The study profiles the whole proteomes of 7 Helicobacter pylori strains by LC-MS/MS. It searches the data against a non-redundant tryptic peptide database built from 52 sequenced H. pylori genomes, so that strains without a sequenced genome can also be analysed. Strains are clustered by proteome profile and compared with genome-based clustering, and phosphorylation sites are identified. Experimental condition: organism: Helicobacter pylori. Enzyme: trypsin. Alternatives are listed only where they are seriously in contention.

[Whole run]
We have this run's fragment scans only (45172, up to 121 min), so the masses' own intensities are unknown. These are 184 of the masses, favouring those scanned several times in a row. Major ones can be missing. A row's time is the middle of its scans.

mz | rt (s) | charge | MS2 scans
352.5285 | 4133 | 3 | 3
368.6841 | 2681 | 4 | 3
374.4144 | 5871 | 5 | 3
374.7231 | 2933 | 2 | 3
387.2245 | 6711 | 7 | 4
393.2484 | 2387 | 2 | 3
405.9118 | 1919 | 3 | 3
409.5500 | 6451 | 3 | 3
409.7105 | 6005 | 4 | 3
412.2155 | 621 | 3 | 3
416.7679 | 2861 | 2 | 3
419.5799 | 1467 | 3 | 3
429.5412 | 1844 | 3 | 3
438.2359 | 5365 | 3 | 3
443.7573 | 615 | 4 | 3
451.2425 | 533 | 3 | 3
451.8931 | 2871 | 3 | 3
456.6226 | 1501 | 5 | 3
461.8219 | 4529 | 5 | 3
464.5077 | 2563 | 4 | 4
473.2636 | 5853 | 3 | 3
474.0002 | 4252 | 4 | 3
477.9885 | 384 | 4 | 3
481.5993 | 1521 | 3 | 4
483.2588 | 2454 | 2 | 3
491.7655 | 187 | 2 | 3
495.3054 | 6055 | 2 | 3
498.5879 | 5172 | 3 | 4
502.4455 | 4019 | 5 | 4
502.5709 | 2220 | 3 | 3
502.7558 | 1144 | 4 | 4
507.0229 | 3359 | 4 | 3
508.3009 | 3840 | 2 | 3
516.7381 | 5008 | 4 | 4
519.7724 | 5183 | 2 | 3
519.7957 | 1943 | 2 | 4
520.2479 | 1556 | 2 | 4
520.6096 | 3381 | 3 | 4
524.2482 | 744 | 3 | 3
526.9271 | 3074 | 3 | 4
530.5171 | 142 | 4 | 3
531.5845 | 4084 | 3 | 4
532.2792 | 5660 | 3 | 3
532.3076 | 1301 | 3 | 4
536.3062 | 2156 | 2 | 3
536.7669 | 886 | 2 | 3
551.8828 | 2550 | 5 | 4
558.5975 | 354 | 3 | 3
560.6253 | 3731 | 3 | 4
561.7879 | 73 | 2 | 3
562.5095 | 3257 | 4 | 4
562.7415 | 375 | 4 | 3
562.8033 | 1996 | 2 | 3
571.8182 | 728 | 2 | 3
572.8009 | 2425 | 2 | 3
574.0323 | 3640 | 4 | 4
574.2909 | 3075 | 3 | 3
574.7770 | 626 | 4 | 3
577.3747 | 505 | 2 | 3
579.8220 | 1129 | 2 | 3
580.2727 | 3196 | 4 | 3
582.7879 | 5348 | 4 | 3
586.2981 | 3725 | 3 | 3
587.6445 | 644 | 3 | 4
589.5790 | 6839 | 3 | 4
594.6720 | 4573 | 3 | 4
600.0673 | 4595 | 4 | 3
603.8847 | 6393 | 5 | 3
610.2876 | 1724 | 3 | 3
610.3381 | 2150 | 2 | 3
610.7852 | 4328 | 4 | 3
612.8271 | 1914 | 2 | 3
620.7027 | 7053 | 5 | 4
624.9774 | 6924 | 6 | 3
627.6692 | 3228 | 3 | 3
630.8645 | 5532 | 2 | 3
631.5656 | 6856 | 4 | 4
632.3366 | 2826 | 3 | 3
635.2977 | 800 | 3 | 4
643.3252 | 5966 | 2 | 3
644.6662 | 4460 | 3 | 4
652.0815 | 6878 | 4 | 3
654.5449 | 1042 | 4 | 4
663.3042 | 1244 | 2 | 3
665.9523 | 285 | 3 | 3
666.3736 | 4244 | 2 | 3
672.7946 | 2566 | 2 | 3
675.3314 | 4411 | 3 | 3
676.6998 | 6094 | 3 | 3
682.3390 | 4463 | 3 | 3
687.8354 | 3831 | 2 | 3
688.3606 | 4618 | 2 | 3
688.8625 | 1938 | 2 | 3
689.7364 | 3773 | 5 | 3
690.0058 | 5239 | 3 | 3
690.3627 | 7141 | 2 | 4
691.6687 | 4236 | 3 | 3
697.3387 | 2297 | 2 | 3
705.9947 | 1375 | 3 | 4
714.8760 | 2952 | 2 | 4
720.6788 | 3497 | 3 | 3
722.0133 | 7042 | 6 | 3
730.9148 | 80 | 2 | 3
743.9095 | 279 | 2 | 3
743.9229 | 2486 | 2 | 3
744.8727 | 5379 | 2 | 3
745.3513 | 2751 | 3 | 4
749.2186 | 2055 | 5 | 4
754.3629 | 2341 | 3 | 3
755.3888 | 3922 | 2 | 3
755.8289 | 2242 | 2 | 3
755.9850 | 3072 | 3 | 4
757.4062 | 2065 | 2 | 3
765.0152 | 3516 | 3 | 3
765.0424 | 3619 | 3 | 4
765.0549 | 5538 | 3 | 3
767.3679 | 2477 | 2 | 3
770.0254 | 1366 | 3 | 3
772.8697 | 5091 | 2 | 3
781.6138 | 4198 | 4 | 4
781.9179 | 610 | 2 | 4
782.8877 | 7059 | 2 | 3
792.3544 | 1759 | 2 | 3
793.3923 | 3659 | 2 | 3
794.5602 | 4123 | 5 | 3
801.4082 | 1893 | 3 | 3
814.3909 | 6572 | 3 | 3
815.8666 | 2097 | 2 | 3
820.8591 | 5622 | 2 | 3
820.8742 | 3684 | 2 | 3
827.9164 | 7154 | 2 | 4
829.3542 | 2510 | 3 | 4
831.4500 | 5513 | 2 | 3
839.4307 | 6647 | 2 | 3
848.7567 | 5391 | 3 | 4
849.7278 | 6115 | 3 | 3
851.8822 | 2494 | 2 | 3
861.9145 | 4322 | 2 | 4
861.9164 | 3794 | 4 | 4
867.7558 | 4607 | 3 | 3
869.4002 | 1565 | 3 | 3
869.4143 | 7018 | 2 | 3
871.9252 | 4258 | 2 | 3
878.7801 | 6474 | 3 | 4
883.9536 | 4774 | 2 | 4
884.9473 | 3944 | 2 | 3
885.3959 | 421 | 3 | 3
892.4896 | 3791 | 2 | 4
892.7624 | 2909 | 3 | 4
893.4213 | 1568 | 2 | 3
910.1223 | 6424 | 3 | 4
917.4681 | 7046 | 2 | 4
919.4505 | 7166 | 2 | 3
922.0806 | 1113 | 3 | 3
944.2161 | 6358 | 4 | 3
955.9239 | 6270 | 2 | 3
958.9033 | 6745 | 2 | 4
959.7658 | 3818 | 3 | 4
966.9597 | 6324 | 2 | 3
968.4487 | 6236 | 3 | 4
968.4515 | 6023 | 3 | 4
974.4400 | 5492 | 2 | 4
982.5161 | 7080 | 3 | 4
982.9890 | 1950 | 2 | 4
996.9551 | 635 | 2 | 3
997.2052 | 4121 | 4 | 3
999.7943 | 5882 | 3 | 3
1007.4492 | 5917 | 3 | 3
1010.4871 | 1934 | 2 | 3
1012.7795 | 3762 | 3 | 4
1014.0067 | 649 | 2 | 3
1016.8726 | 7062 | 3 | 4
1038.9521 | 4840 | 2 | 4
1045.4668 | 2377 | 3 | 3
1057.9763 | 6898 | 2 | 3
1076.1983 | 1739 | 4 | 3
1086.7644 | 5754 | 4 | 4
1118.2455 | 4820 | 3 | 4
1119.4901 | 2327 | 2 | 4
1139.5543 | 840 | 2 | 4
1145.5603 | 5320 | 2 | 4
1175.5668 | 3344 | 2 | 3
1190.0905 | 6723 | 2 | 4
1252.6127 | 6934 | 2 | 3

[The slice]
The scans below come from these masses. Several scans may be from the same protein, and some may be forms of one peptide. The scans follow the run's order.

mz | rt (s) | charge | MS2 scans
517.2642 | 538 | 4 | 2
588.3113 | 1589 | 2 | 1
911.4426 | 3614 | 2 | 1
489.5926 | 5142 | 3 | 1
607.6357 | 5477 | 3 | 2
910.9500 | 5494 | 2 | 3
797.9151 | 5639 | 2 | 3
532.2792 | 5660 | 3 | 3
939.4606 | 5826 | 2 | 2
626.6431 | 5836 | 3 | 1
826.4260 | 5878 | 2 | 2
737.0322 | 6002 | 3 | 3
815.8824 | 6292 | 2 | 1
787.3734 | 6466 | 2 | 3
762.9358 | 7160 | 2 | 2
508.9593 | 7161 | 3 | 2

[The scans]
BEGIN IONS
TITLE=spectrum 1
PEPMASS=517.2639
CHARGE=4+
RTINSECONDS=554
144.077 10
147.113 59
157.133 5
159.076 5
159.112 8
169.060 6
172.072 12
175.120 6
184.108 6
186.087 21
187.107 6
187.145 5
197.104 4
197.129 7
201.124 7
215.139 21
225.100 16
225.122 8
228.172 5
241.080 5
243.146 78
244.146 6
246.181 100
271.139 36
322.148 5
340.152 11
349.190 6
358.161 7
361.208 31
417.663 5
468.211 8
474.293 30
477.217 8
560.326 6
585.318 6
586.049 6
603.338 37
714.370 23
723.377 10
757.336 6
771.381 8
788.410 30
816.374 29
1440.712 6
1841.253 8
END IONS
Peak identities:
147.11 y1 +K
246.18 y2 +V
361.21 y3 +D
474.29 y4 +I
603.34 y5 +E
788.41 y7 +GQ
172.07 b1 +[Carbamidomethyl]-N
271.14 b2 +V
816.37 b7
228.17 y2-H2O
585.32 y5-H2O
714.37 y6-NH3
771.38 y7-NH3
477.22 b4-H2O
144.08 a1
243.15 a2
159.11 internal VS-CO
186.09 internal GQ
187.11 internal VS
197.10 internal SH-CO
201.12 internal LS
225.10 internal SH
322.15 internal SHP
340.15 internal EID-H2O
358.16 internal EID
Sequence: [Carbamidomethyl]-NVSHPSHYLSVGQEIDVK
Posterior probability: 0.90

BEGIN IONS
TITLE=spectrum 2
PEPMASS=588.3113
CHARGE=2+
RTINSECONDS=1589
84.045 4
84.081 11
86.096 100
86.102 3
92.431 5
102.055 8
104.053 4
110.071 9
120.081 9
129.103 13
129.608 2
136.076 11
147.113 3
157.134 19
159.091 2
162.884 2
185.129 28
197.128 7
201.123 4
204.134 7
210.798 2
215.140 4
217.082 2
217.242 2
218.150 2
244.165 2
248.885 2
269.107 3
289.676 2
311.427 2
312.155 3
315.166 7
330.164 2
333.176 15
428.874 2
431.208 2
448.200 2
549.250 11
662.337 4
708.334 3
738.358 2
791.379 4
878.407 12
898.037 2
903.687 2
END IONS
Peak identities:
147.11 y1 +K
333.18 y2 +E[Carbamidomethyl]
448.20 y3 +D
549.25 y4 +T
662.34 y5 +I
791.38 y6 +E
878.41 y7 +S
185.13 b2 +LA
129.10 y1-H2O
315.17 y2-H2O
157.13 a2
197.13 internal IT-H2O
201.12 internal LS
215.14 internal IT
217.08 internal SE
312.16 internal LSE-H2O
330.16 internal LSE
84.05 imm E-H2O
84.08 imm K-NH3
86.10 imm L/I
102.06 imm E
Sequence: LALSEITDE[Carbamidomethyl]K
Posterior probability: 0.75

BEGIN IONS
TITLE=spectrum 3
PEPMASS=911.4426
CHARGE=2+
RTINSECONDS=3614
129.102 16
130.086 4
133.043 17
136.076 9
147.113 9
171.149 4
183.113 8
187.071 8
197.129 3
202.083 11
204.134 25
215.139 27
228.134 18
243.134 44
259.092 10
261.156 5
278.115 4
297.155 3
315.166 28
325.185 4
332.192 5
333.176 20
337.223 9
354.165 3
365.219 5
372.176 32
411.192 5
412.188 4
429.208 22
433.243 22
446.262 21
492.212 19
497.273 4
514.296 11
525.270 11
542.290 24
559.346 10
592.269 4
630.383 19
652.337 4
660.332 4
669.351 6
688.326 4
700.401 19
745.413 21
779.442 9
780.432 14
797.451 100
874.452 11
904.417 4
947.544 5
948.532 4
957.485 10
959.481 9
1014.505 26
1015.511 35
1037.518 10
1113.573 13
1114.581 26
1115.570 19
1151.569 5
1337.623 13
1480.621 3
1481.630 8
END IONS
Peak identities:
147.11 y1 +K
204.13 y2 +G
333.18 y3 +E
446.26 y4 +I
559.35 y5 +I
630.38 y6 +A
745.41 y7 +N[Deamidated]
874.45 y8 +E
1037.52 y9 +Y
1151.57 y10 +N
1337.62 y12 +GE
243.13 b2 +IE
372.18 b3 +E
129.10 y1-H2O
130.09 y1-NH3
315.17 y3-H2O
354.17 b3-H2O
215.14 a2
187.07 internal GE
259.09 internal EE
278.12 internal NY
136.08 imm Y
Sequence: IEELGENYEN[Deamidated]AIIEGK
Posterior probability: 0.99

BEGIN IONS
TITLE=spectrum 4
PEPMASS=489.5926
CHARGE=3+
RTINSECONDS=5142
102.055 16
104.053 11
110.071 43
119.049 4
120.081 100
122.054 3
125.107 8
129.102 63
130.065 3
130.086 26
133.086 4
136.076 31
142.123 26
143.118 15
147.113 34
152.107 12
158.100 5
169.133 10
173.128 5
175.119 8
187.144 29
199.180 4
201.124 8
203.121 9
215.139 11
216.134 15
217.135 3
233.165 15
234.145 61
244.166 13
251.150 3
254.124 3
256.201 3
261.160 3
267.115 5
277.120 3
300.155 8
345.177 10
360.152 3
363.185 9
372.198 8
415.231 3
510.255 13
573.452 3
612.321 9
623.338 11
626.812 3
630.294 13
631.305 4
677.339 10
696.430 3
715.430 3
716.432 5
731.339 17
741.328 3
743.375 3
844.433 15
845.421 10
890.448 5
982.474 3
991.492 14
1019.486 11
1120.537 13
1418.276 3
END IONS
Peak identities:
147.11 y1 +K
234.15 y2 +S
363.19 y3 +E
510.26 y4 +F
623.34 y5 +I
982.47 y8 +PFD
626.81 y10^2+ +NR
677.34 y11^2+ +T
215.14 b2 +LT
844.43 b7
129.10 y1-H2O
130.09 y1-NH3
216.13 y2-H2O
345.18 y3-H2O
187.14 a2
233.17 internal IF-CO
261.16 internal IF
277.12 internal FE
360.15 internal PFD
372.20 internal TNR
102.06 imm E
120.08 imm F
Sequence: LTNRPFDIFESK
Posterior probability: 0.99

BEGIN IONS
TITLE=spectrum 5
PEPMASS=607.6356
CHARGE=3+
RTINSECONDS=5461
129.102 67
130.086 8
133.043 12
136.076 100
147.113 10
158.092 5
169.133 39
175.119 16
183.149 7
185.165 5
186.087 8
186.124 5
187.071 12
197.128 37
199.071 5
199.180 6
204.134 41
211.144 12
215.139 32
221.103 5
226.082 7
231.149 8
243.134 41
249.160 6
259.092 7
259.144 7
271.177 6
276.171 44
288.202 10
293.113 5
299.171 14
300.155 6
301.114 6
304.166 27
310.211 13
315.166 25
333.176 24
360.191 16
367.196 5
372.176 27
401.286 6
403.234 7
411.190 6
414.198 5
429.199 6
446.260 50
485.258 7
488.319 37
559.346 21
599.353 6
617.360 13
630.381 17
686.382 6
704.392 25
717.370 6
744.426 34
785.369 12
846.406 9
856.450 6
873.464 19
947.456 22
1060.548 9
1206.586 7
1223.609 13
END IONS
Compared with scan 3, this peptide measures about 0.99 Da lighter. Recurring here: scan 3's b2, b3, y1, y2, y3, y4, y5 and y6. Moved by the same mass: scan 3's y7 to 744.43, y8 to 873.46.
Peak identities:
147.11 y1 +K
204.13 y2 +G
333.18 y3 +E
446.26 y4 +I
559.35 y5 +I
630.38 y6 +A
744.43 y7 +N
873.46 y8 +E
243.13 b2 +IE
372.18 b3 +E
485.26 b4 +L
785.37 b7 +GEN
129.10 y1-H2O
130.09 y1-NH3
186.12 y2-H2O
315.17 y3-H2O
215.14 a2
158.09 internal NA-CO
186.09 internal NA
187.07 internal GE
259.09 internal EE
293.11 internal YE
299.17 internal NAI
300.16 internal ELG
301.11 internal GEN
414.20 internal LGEN
429.20 internal EELG
136.08 imm Y
Sequence: IEELGENYENAIIEGK
Posterior probability: 0.99

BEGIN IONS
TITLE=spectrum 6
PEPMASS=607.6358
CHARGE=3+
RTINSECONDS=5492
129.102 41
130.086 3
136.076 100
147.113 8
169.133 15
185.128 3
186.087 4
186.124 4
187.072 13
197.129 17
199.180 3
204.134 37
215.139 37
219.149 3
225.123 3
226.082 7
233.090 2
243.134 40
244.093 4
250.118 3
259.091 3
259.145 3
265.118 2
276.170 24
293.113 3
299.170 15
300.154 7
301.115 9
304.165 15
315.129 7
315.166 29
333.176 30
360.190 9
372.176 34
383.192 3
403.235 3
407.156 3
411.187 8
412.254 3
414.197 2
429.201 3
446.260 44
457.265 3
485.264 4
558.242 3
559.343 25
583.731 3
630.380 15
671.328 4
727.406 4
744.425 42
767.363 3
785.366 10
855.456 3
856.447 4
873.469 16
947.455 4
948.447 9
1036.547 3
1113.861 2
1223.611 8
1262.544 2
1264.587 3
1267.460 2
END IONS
The same precursor as scan 5. Recurring here: scan 5's y1, y2, y3, y4, y5, y6, y7 and y8.
Peak identities:
147.11 y1 +K
204.13 y2 +G
333.18 y3 +E
446.26 y4 +I
559.34 y5 +I
630.38 y6 +A
744.43 y7 +N
873.47 y8 +E
243.13 b2 +IE
372.18 b3 +E
485.26 b4 +L
671.33 b6 +GE
785.37 b7 +N
1262.54 b11
129.10 y1-H2O
130.09 y1-NH3
186.12 y2-H2O
315.17 y3-H2O
727.41 y7-NH3
855.46 y8-H2O
856.45 y8-NH3
225.12 b2-H2O
767.36 b7-H2O
215.14 a2
457.27 a4
185.13 internal AI
186.09 internal NA
187.07 internal GE
226.08 internal EN-H2O
244.09 internal EN
259.09 internal EE
265.12 internal YE-CO
293.11 internal YE
299.17 internal NAI
300.15 internal ELG
301.12 internal GEN
315.13 internal ENA
407.16 internal ENY
412.25 internal NAII
414.20 internal LGEN
429.20 internal EELG
136.08 imm Y
Sequence: IEELGENYENAIIEGK
Posterior probability: 0.99

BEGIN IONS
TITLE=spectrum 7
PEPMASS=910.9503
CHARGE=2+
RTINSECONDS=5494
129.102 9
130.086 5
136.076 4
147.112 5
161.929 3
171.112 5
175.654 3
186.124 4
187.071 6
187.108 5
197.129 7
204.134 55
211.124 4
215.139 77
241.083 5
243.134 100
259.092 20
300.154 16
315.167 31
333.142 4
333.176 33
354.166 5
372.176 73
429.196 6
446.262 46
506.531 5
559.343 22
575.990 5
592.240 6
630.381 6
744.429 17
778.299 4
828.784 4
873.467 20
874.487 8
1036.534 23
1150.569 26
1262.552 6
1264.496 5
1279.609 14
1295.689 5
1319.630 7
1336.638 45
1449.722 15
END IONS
The same neutral mass as scan 6, in a different charge state and at about the same time. Recurring here: that scan's y1, y2, y3, y4, y5, y6, y7 and y8.
Peak identities:
147.11 y1 +K
204.13 y2 +G
333.18 y3 +E
446.26 y4 +I
559.34 y5 +I
630.38 y6 +A
744.43 y7 +N
873.47 y8 +E
1036.53 y9 +Y
1150.57 y10 +N
1279.61 y11 +E
1336.64 y12 +G
1449.72 y13 +L
243.13 b2 +IE
372.18 b3 +E
1262.55 b11
129.10 y1-H2O
130.09 y1-NH3
186.12 y2-H2O
187.11 y2-NH3
315.17 y3-H2O
354.17 b3-H2O
215.14 a2
171.11 internal LG
187.07 internal GE
241.08 internal EE-H2O
259.09 internal EE
300.15 internal ELG
429.20 internal EELG
136.08 imm Y
Sequence: IEELGENYENAIIEGK
Posterior probability: 0.99

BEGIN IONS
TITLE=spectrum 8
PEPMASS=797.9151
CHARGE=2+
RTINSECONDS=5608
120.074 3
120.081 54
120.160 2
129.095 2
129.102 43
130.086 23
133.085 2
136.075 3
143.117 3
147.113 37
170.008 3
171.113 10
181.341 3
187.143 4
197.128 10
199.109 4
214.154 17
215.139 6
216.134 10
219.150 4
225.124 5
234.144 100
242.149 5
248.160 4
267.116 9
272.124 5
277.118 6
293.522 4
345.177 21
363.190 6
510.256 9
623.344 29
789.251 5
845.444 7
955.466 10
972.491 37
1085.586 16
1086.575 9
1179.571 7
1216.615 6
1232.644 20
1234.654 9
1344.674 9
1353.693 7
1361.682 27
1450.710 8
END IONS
Against scan 4, this peptide measures about 128.06 Da heavier. Recurring here: scan 4's y1, y2, y3, y4 and y5. Moved by the same mass: that scan's b7 to 972.49 (b8 here).
Peak identities:
147.11 y1 +K
234.14 y2 +S
363.19 y3 +E
510.26 y4 +F
623.34 y5 +I
1353.69 y11
242.15 b2 +QL
972.49 b8
1085.59 b9 +I
1232.64 b10 +F
1361.68 b11 +E
129.10 y1-H2O
130.09 y1-NH3
216.13 y2-H2O
345.18 y3-H2O
225.12 b2-NH3
955.47 b8-NH3
1344.67 b11-NH3
214.15 a2
187.14 internal LT-CO
197.13 internal LT-H2O
215.14 internal LT
277.12 internal FE
120.08 imm F
Sequence: QLTNRPFDIFESK
Posterior probability: 0.99

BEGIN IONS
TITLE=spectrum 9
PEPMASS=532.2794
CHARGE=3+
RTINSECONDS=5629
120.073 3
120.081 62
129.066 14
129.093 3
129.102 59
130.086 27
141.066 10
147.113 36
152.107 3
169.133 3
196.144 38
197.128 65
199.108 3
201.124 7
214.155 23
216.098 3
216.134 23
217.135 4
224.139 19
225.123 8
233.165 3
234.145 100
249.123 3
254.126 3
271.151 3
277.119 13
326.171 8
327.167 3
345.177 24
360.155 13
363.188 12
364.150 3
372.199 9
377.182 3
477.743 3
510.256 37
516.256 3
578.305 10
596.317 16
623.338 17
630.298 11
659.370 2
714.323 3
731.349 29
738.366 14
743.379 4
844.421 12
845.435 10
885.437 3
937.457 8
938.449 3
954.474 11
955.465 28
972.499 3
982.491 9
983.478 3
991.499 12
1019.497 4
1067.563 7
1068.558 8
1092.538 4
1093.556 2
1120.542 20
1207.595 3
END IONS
Same neutral mass as scan 8, at another charge and at about the same time. Recurring here: scan 8's b8, y1, y2, y3, y4 and y5.
Peak identities:
147.11 y1 +K
234.15 y2 +S
363.19 y3 +E
510.26 y4 +F
623.34 y5 +I
738.37 y6 +D
885.44 y7 +F
982.49 y8 +P
972.50 b8
129.10 y1-H2O
130.09 y1-NH3
216.13 y2-H2O
345.18 y3-H2O
224.14 b2-H2O
225.12 b2-NH3
326.17 b3-NH3
596.32 b5-NH3
954.47 b8-H2O
955.47 b8-NH3
477.74 b8-H2O^2+
1067.56 b9-H2O
1068.56 b9-NH3
214.16 a2
216.10 internal TN
249.12 internal FE-CO
271.15 internal NR
277.12 internal FE
360.16 internal PFD
364.15 internal FES
372.20 internal TNR
516.26 internal RPFD
120.08 imm F
217.14 y2-H2O iso1
Sequence: QLTNRPFDIFESK
Posterior probability: 0.99

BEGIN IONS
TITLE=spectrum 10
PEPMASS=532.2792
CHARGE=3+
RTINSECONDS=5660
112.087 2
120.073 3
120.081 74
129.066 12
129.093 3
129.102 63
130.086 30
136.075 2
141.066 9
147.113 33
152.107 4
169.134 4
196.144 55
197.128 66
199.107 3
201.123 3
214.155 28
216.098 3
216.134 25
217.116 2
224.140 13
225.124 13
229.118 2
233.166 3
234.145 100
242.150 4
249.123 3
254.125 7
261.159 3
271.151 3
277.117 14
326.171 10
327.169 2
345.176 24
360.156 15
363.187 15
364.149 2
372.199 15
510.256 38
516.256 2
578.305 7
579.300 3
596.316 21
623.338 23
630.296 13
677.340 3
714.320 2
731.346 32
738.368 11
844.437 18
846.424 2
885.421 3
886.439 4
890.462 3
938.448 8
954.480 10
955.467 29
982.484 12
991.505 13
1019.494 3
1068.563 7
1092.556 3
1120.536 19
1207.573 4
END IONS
Same neutral mass as scan 8, in a different charge state. The peaks in common include scan 8's b2, y1, y2, y3, y4 and y5.
Peak identities:
147.11 y1 +K
234.15 y2 +S
363.19 y3 +E
510.26 y4 +F
623.34 y5 +I
738.37 y6 +D
982.48 y8 +PF
677.34 y11^2+ +TNR
242.15 b2 +QL
129.10 y1-H2O
130.09 y1-NH3
216.13 y2-H2O
217.12 y2-NH3
345.18 y3-H2O
224.14 b2-H2O
225.12 b2-NH3
326.17 b3-NH3
596.32 b5-NH3
954.48 b8-H2O
955.47 b8-NH3
214.16 a2
201.12 internal DI-CO
216.10 internal TN
229.12 internal DI
233.17 internal IF-CO
249.12 internal FE-CO
261.16 internal IF
271.15 internal NR
277.12 internal FE
360.16 internal PFD
364.15 internal FES
372.20 internal TNR
516.26 internal RPFD
112.09 imm R-NH3
120.08 imm F
Sequence: QLTNRPFDIFESK
Posterior probability: 0.99

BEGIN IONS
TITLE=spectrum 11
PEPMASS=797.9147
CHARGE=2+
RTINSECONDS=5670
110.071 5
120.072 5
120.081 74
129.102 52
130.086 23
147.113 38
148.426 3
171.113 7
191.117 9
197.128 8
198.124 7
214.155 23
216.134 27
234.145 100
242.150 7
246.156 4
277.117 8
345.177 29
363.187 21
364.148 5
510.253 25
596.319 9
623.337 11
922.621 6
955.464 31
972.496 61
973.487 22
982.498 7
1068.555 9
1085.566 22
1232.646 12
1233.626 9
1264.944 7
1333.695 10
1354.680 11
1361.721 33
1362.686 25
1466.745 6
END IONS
The same precursor as scan 8. The peaks in common include scan 8's b8, b9, b10, y1, y2, y3, y4 and y5.
Peak identities:
147.11 y1 +K
234.15 y2 +S
363.19 y3 +E
510.25 y4 +F
623.34 y5 +I
982.50 y8 +PFD
1466.75 y12
242.15 b2 +QL
972.50 b8
1085.57 b9 +I
1232.65 b10 +F
129.10 y1-H2O
130.09 y1-NH3
216.13 y2-H2O
345.18 y3-H2O
596.32 b5-NH3
955.46 b8-NH3
1068.56 b9-NH3
214.16 a2
277.12 internal FE
364.15 internal FES
120.08 imm F
Sequence: QLTNRPFDIFESK
Posterior probability: 0.99

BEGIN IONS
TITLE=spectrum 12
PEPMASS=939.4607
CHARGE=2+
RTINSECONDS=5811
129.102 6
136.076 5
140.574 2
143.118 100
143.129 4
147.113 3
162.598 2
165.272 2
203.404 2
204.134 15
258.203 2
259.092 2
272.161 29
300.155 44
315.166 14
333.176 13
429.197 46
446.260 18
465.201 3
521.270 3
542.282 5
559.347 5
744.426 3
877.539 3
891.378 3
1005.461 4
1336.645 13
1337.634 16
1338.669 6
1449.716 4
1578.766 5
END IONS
Relative to scan 7, this peptide measures about 57.02 Da heavier. The peaks in common include scan 7's y1, y2, y3, y4, y5, y7, y12 and y13. Shifted by that mass: scan 7's b2 to 300.16, b3 to 429.20.
Peak identities:
147.11 y1 +K
204.13 y2 +G
333.18 y3 +E
446.26 y4 +I
559.35 y5 +I
744.43 y7 +NA
1336.65 y12
1449.72 y13 +L
1578.77 y14 +E
300.16 b2 +[Carbamidomethyl]-IE
429.20 b3 +E
542.28 b4 +L
1005.46 b8
129.10 y1-H2O
315.17 y3-H2O
143.12 a1
272.16 a2
259.09 internal EE
136.08 imm Y
Sequence: [Carbamidomethyl]-IEELGENYENAIIEGK
Posterior probability: 0.55
Also possible: IE[Carbamidomethyl]ELGENYENAIIEGK [0.15]
The peaks do not settle the modification site.

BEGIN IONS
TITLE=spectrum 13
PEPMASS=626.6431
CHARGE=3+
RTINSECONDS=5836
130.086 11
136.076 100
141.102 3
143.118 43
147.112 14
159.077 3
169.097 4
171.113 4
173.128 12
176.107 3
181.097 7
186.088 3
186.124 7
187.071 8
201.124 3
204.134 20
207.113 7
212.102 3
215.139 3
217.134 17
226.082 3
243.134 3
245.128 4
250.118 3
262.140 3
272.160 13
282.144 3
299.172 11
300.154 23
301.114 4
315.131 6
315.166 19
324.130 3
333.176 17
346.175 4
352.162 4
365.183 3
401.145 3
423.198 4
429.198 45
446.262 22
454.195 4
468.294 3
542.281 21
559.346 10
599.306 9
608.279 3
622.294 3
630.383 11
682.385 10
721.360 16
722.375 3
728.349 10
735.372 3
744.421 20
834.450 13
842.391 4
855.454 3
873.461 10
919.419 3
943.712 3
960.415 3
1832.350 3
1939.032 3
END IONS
Compared with scan 7, the neutral mass is about 57.02 Da heavier. Shared peaks include that scan's y1, y2, y3, y4, y5, y6, y7 and y8. Shifted by that mass: that scan's b2 to 300.15, b3 to 429.20.
Peak identities:
147.11 y1 +K
204.13 y2 +G
333.18 y3 +E
446.26 y4 +I
559.35 y5 +I
630.38 y6 +A
744.42 y7 +N
873.46 y8 +E
171.11 b1 +[Carbamidomethyl]-I
300.15 b2 +E
429.20 b3 +E
542.28 b4 +L
599.31 b5 +G
728.35 b6 +E
842.39 b7 +N
130.09 y1-NH3
186.12 y2-H2O
315.17 y3-H2O
855.45 y8-H2O
282.14 b2-H2O
143.12 a1
272.16 a2
159.08 internal GE-CO
186.09 internal NA
187.07 internal GE
215.14 internal EL-CO
243.13 internal EL
299.17 internal NAI
301.11 internal GEN
315.13 internal ENA
136.08 imm Y
Sequence: [Carbamidomethyl]-IEELGENYENAIIEGK
Posterior probability: 0.90

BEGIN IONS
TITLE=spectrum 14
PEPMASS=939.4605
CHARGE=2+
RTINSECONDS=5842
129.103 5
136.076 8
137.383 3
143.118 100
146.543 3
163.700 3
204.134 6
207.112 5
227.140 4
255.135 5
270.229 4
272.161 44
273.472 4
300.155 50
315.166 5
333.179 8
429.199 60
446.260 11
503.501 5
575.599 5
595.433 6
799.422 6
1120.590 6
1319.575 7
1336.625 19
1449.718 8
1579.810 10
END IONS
Peak identities:
204.13 y2 +GK
333.18 y3 +E
446.26 y4 +I
1336.63 y12
1449.72 y13 +L
300.16 b2 +[Carbamidomethyl]-IE
429.20 b3 +E
1319.58 b11
129.10 y1-H2O
315.17 y3-H2O
143.12 a1
272.16 a2
136.08 imm Y
Sequence: [Carbamidomethyl]-IEELGENYENAIIEGK
Posterior probability: 0.30
Also possible: IE[Carbamidomethyl]ELGENYENAIIEGK [0.05]
The peaks do not settle the modification site.

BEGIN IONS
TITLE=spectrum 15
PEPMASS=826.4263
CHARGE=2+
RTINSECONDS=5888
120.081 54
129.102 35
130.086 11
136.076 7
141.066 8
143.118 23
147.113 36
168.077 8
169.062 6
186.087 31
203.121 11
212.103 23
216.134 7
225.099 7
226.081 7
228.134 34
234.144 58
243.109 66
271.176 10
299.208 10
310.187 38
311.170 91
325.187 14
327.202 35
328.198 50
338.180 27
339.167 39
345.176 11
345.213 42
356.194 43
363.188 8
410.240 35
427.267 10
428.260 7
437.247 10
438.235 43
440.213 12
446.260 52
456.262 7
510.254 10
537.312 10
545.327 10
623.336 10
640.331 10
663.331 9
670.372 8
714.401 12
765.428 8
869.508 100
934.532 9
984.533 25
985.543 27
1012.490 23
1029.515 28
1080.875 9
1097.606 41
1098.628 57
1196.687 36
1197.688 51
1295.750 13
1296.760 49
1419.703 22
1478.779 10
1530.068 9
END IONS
Against scan 9, the neutral mass is about 57.02 Da heavier. Recurring here: scan 9's y1, y2, y3, y4 and y5. Moved by the same mass: that scan's b8 to 1029.52.
Peak identities:
147.11 y1 +K
234.14 y2 +S
363.19 y3 +E
510.25 y4 +F
623.34 y5 +I
186.09 b1 +[Carbamidomethyl]-Q
670.37 b5
1029.52 b8 +PFD
129.10 y1-H2O
130.09 y1-NH3
216.13 y2-H2O
345.18 y3-H2O
1012.49 b8-NH3
271.18 a2
120.08 imm F
Sequence: [Carbamidomethyl]-QLTNRPFDIFESK
Posterior probability: 0.80

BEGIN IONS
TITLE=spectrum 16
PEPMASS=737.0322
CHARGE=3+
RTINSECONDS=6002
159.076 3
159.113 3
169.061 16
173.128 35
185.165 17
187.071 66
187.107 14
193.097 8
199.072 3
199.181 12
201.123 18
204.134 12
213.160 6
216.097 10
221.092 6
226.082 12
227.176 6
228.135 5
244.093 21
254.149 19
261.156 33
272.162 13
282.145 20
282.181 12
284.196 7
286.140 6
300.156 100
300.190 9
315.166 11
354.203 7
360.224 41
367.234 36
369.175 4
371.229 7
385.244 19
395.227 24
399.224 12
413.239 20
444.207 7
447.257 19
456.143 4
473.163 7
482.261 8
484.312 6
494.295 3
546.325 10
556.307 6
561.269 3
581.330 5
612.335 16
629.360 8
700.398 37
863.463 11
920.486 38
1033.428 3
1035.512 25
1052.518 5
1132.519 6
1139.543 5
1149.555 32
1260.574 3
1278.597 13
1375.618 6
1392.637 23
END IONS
Peak identities:
204.13 y2 +GK
261.16 y3 +G
360.22 y4 +V
447.26 y5 +S
546.33 y6 +V
187.07 b2 +EG
300.16 b3 +L
413.24 b4 +I
187.11 y2-NH3
169.06 b2-H2O
282.15 b3-H2O
395.23 b4-H2O
494.30 b5-H2O
581.33 b6-H2O
1052.52 b10-NH3
159.08 a2
272.16 a3
385.24 a4
173.13 internal SI-CO
185.17 internal IV-CO
193.10 internal GY-CO
199.18 internal LI-CO
201.12 internal SI
213.16 internal IV
216.10 internal NE-CO
221.09 internal GY
226.08 internal NE-H2O
227.18 internal LI
228.14 internal IN
244.09 internal NE
282.18 internal IVS-H2O
284.20 internal GLI
300.19 internal IVS
315.17 internal SIN
444.21 internal SINE
473.16 internal NEND
Sequence: EGLIVSINENDGYAM[Carbamidomethyl]VSVGGK
Posterior probability: 0.20
Also possible: EGLIVSINEND[Carbamidomethyl]GYAMVSVGGK [0.05]; EGLIVSINE[Carbamidomethyl]NDGYAMVSVGGK [0.05]
The peaks do not settle the modification site.

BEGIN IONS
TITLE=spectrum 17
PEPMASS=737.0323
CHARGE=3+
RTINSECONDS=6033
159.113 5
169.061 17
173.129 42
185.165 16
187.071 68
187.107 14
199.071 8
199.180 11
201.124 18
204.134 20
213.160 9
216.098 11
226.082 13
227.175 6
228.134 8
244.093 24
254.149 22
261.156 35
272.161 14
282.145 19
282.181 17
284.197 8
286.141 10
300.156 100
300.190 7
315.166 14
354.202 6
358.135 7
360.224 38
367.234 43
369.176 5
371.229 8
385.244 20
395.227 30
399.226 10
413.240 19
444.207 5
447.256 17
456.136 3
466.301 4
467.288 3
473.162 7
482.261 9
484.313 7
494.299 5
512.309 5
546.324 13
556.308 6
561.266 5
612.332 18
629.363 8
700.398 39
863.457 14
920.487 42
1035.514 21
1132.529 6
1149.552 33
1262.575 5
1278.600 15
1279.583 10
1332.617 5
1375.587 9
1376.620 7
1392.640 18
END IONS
Peak identities: none made
Sequence: not identified

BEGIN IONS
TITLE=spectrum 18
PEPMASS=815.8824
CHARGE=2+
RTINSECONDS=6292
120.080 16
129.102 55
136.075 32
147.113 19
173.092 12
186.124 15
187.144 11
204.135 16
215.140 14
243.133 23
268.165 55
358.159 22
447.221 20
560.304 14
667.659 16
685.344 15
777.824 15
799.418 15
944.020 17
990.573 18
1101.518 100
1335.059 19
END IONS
Peak identities:
147.11 y1 +K
447.22 y3 +QD[Carbamidomethyl]
560.30 y4 +I
1101.52 y8
173.09 b2 +AT
129.10 y1-H2O
268.17 b3-H2O
187.14 internal TI-CO
215.14 internal TI
243.13 internal IE
358.16 internal IED
Sequence: ATIEDPWEEIQD[Carbamidomethyl]K
Posterior probability: 0.35

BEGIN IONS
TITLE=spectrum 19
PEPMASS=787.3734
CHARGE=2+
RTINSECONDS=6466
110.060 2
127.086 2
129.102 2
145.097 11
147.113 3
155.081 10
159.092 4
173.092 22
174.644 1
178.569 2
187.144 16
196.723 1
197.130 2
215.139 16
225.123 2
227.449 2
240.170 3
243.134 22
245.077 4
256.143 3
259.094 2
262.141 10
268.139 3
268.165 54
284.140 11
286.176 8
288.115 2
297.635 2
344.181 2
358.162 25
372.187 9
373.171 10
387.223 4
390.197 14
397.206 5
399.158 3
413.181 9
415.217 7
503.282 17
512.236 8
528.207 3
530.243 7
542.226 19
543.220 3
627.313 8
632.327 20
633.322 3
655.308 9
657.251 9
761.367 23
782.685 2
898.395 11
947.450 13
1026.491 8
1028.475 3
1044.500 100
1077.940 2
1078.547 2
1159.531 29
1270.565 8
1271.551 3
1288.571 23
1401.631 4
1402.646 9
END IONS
Peak identities:
147.11 y1 +K
262.14 y2 +D
390.20 y3 +Q
503.28 y4 +I
632.33 y5 +E
761.37 y6 +E
947.45 y7 +W
1044.50 y8 +P
1159.53 y9 +D
1288.57 y10 +E
1401.63 y11 +I
173.09 b2 +AT
286.18 b3 +I
415.22 b4 +E
530.24 b5 +D
129.10 y1-H2O
372.19 y3-H2O
373.17 y3-NH3
1026.49 y8-H2O
1270.57 y10-H2O
1271.55 y10-NH3
155.08 b2-H2O
268.17 b3-H2O
397.21 b4-H2O
512.24 b5-H2O
145.10 a2
387.22 a4
187.14 internal TI-CO
197.13 internal TI-H2O
215.14 internal TI
225.12 internal IE-H2O
243.13 internal IE
245.08 internal ED
256.14 internal PW-CO
259.09 internal EE
284.14 internal PW
344.18 internal TIE
358.16 internal IED
413.18 internal PWE
528.21 internal EDPW
542.23 internal PWEE
655.31 internal PWEEI
159.09 imm W
Sequence: ATIEDPWEEIQDK
Posterior probability: 0.99

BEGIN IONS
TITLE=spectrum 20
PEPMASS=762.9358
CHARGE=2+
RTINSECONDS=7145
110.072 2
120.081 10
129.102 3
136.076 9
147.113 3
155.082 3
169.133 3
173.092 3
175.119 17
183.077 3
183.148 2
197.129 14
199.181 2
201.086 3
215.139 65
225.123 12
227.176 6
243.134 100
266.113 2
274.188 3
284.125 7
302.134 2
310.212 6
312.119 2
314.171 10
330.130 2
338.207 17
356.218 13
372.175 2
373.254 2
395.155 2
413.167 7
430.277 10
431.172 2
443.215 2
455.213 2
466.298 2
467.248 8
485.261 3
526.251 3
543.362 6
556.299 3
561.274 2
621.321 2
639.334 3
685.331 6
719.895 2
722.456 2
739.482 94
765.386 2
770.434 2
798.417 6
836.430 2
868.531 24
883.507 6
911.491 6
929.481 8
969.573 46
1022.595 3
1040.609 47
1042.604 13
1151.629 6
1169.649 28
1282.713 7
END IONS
Peak identities:
175.12 y1 +R
274.19 y2 +V
373.25 y3 +V
430.28 y4 +G
543.36 y5 +L
739.48 y7 +PV
868.53 y8 +E
969.57 y9 +T
1040.61 y10 +A
1169.65 y11 +E
243.13 b2 +EL
356.22 b3 +L
485.26 b4 +E
556.30 b5 +A
722.46 y7-NH3
1022.60 y10-H2O
225.12 b2-H2O
338.21 b3-H2O
467.25 b4-H2O
639.33 b6-H2O
215.14 a2
155.08 internal AT-H2O
169.13 internal PV-CO
173.09 internal AT
183.08 internal EA-H2O
197.13 internal PV
199.18 internal LL-CO
201.09 internal EA
227.18 internal LL
284.13 internal EAT-H2O
302.13 internal EAT
310.21 internal PVL
314.17 internal LEA
Sequence: ELLEATEPVLGVVR
Posterior probability: 0.99

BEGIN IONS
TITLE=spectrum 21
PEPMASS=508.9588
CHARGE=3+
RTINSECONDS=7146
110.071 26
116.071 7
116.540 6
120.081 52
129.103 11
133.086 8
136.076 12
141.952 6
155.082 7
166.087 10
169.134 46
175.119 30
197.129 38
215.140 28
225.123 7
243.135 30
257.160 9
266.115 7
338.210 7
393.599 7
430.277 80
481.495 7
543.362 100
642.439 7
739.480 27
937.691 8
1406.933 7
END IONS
Same neutral mass as scan 20, in a different charge state and at about the same time. The peaks in common include scan 20's b2, y1, y4, y5 and y7.
Peak identities:
175.12 y1 +R
430.28 y4 +GVV
543.36 y5 +L
739.48 y7 +PV
243.14 b2 +EL
257.16 y2-NH3
225.12 b2-H2O
338.21 b3-H2O
215.14 a2
169.13 internal PV-CO
197.13 internal PV
Sequence: ELLEATEPVLGVVR
Posterior probability: 0.90

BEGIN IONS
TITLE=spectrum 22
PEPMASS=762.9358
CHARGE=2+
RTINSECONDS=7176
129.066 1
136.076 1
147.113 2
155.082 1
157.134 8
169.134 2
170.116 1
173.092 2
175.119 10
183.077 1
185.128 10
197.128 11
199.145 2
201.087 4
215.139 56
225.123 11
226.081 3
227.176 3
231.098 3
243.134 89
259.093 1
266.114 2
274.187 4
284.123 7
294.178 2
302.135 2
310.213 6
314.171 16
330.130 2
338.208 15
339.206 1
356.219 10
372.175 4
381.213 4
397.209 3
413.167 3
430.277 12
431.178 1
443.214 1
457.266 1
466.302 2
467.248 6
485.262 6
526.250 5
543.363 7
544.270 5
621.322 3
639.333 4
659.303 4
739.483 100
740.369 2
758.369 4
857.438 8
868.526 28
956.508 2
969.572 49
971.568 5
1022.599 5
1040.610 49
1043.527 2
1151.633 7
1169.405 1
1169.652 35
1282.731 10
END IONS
Same precursor as scan 20. The peaks in common include that scan's y2, y4, y5, y7, y8, y9, y10 and y11.
Peak identities:
175.12 y1 +R
274.19 y2 +V
430.28 y4 +GV
543.36 y5 +L
739.48 y7 +PV
868.53 y8 +E
969.57 y9 +T
1040.61 y10 +A
1169.65 y11 +E
1282.73 y12 +L
243.13 b2 +EL
356.22 b3 +L
485.26 b4 +E
1022.60 y10-H2O
1151.63 y11-H2O
225.12 b2-H2O
338.21 b3-H2O
467.25 b4-H2O
639.33 b6-H2O
215.14 a2
457.27 a4
155.08 internal AT-H2O
169.13 internal PV-CO
173.09 internal AT
183.08 internal EA-H2O
197.13 internal PV
199.15 internal VV
201.09 internal EA
227.18 internal LL
231.10 internal TE
284.12 internal EAT-H2O
302.14 internal EAT
310.21 internal PVL
314.17 internal LEA
431.18 internal EATE
466.30 internal PVLGV
Sequence: ELLEATEPVLGVVR
Posterior probability: 0.99
Further peaks fit a co-eluting peptide: ALVGQDSSLENQSVVVDYSFK (3+, m/z 762.38): y1 147.11, b2 185.13, y3 381.21, y5 659.30, b8 758.37, y7 857.44, y8 956.51

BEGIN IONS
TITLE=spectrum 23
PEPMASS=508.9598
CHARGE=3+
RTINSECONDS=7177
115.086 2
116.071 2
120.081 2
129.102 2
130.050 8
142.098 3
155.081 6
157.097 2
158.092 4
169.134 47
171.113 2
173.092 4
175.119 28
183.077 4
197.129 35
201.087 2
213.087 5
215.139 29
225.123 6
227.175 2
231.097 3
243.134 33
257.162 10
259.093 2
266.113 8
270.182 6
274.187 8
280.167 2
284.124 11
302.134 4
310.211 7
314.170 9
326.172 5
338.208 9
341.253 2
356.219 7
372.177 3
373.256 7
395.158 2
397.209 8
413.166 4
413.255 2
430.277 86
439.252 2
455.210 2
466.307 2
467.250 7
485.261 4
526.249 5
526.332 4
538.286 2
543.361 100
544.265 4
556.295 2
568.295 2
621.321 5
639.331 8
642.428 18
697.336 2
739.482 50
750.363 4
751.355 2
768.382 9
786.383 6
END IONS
Same neutral mass as scan 20, in a different charge state. Shared peaks include that scan's b4, b5, y1, y2, y3, y4, y5 and y7.
Peak identities:
175.12 y1 +R
274.19 y2 +V
373.26 y3 +V
430.28 y4 +G
543.36 y5 +L
642.43 y6 +V
739.48 y7 +P
243.13 b2 +EL
356.22 b3 +L
485.26 b4 +E
556.30 b5 +A
786.38 b7 +TE
158.09 y1-NH3
257.16 y2-NH3
413.26 y4-NH3
526.33 y5-NH3
225.12 b2-H2O
338.21 b3-H2O
467.25 b4-H2O
538.29 b5-H2O
639.33 b6-H2O
768.38 b7-H2O
215.14 a2
129.10 internal GV-CO
155.08 internal AT-H2O
157.10 internal GV
169.13 internal PV-CO
171.11 internal LG
173.09 internal AT
183.08 internal EA-H2O
197.13 internal PV
201.09 internal EA
213.09 internal TE-H2O
227.18 internal LL
231.10 internal TE
270.18 internal VLG
284.12 internal EAT-H2O
302.13 internal EAT
310.21 internal PVL
314.17 internal LEA
326.17 internal EPV
439.25 internal EPVL
Sequence: ELLEATEPVLGVVR
Posterior probability: 0.99

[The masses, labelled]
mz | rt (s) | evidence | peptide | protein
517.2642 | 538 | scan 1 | [Carbamidomethyl]-NVSHPSHYLSVGQEIDVK | a variant or close relative of rpsA
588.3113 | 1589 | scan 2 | LALSEITDE[Carbamidomethyl]K (uncertain) | a variant or close relative of rpsA, if the peptide is right
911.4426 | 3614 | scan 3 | IEELGENYEN[Deamidated]AIIEGK | rpsA
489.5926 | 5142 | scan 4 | LTNRPFDIFESK | a variant or close relative of rpsA
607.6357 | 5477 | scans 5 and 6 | IEELGENYENAIIEGK | rpsA
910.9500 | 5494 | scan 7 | IEELGENYENAIIEGK | rpsA
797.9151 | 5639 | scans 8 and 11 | QLTNRPFDIFESK | a variant or close relative of rpsA
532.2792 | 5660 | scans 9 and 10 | QLTNRPFDIFESK | a variant or close relative of rpsA
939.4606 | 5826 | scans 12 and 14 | [Carbamidomethyl]-IEELGENYENAIIEGK (uncertain) | rpsA, if the peptide is right
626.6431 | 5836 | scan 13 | [Carbamidomethyl]-IEELGENYENAIIEGK | rpsA
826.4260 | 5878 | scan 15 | [Carbamidomethyl]-QLTNRPFDIFESK (uncertain) | a variant or close relative of rpsA, if the peptide is right
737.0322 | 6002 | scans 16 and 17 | EGLIVSINENDGYAM[Carbamidomethyl]VSVGGK (only a guess) | a variant or close relative of rpsA, if the peptide is right
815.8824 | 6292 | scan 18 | ATIEDPWEEIQD[Carbamidomethyl]K (only a guess) | rpsA, if the peptide is right
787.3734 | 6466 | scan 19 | ATIEDPWEEIQDK | rpsA
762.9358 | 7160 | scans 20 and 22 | ELLEATEPVLGVVR | rpsA
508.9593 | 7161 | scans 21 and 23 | ELLEATEPVLGVVR | rpsA

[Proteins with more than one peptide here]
- Scans 1, 3, 4, 5, 6, 7, 8, 9, 10, 11, 13, 19, 20, 21, 22 and 23: 6 peptides of Small ribosomal subunit protein bS1 (rpsA, P56008) or of its close relatives. Scans 2, 12, 14, 15, 16 and 18 may belong here too.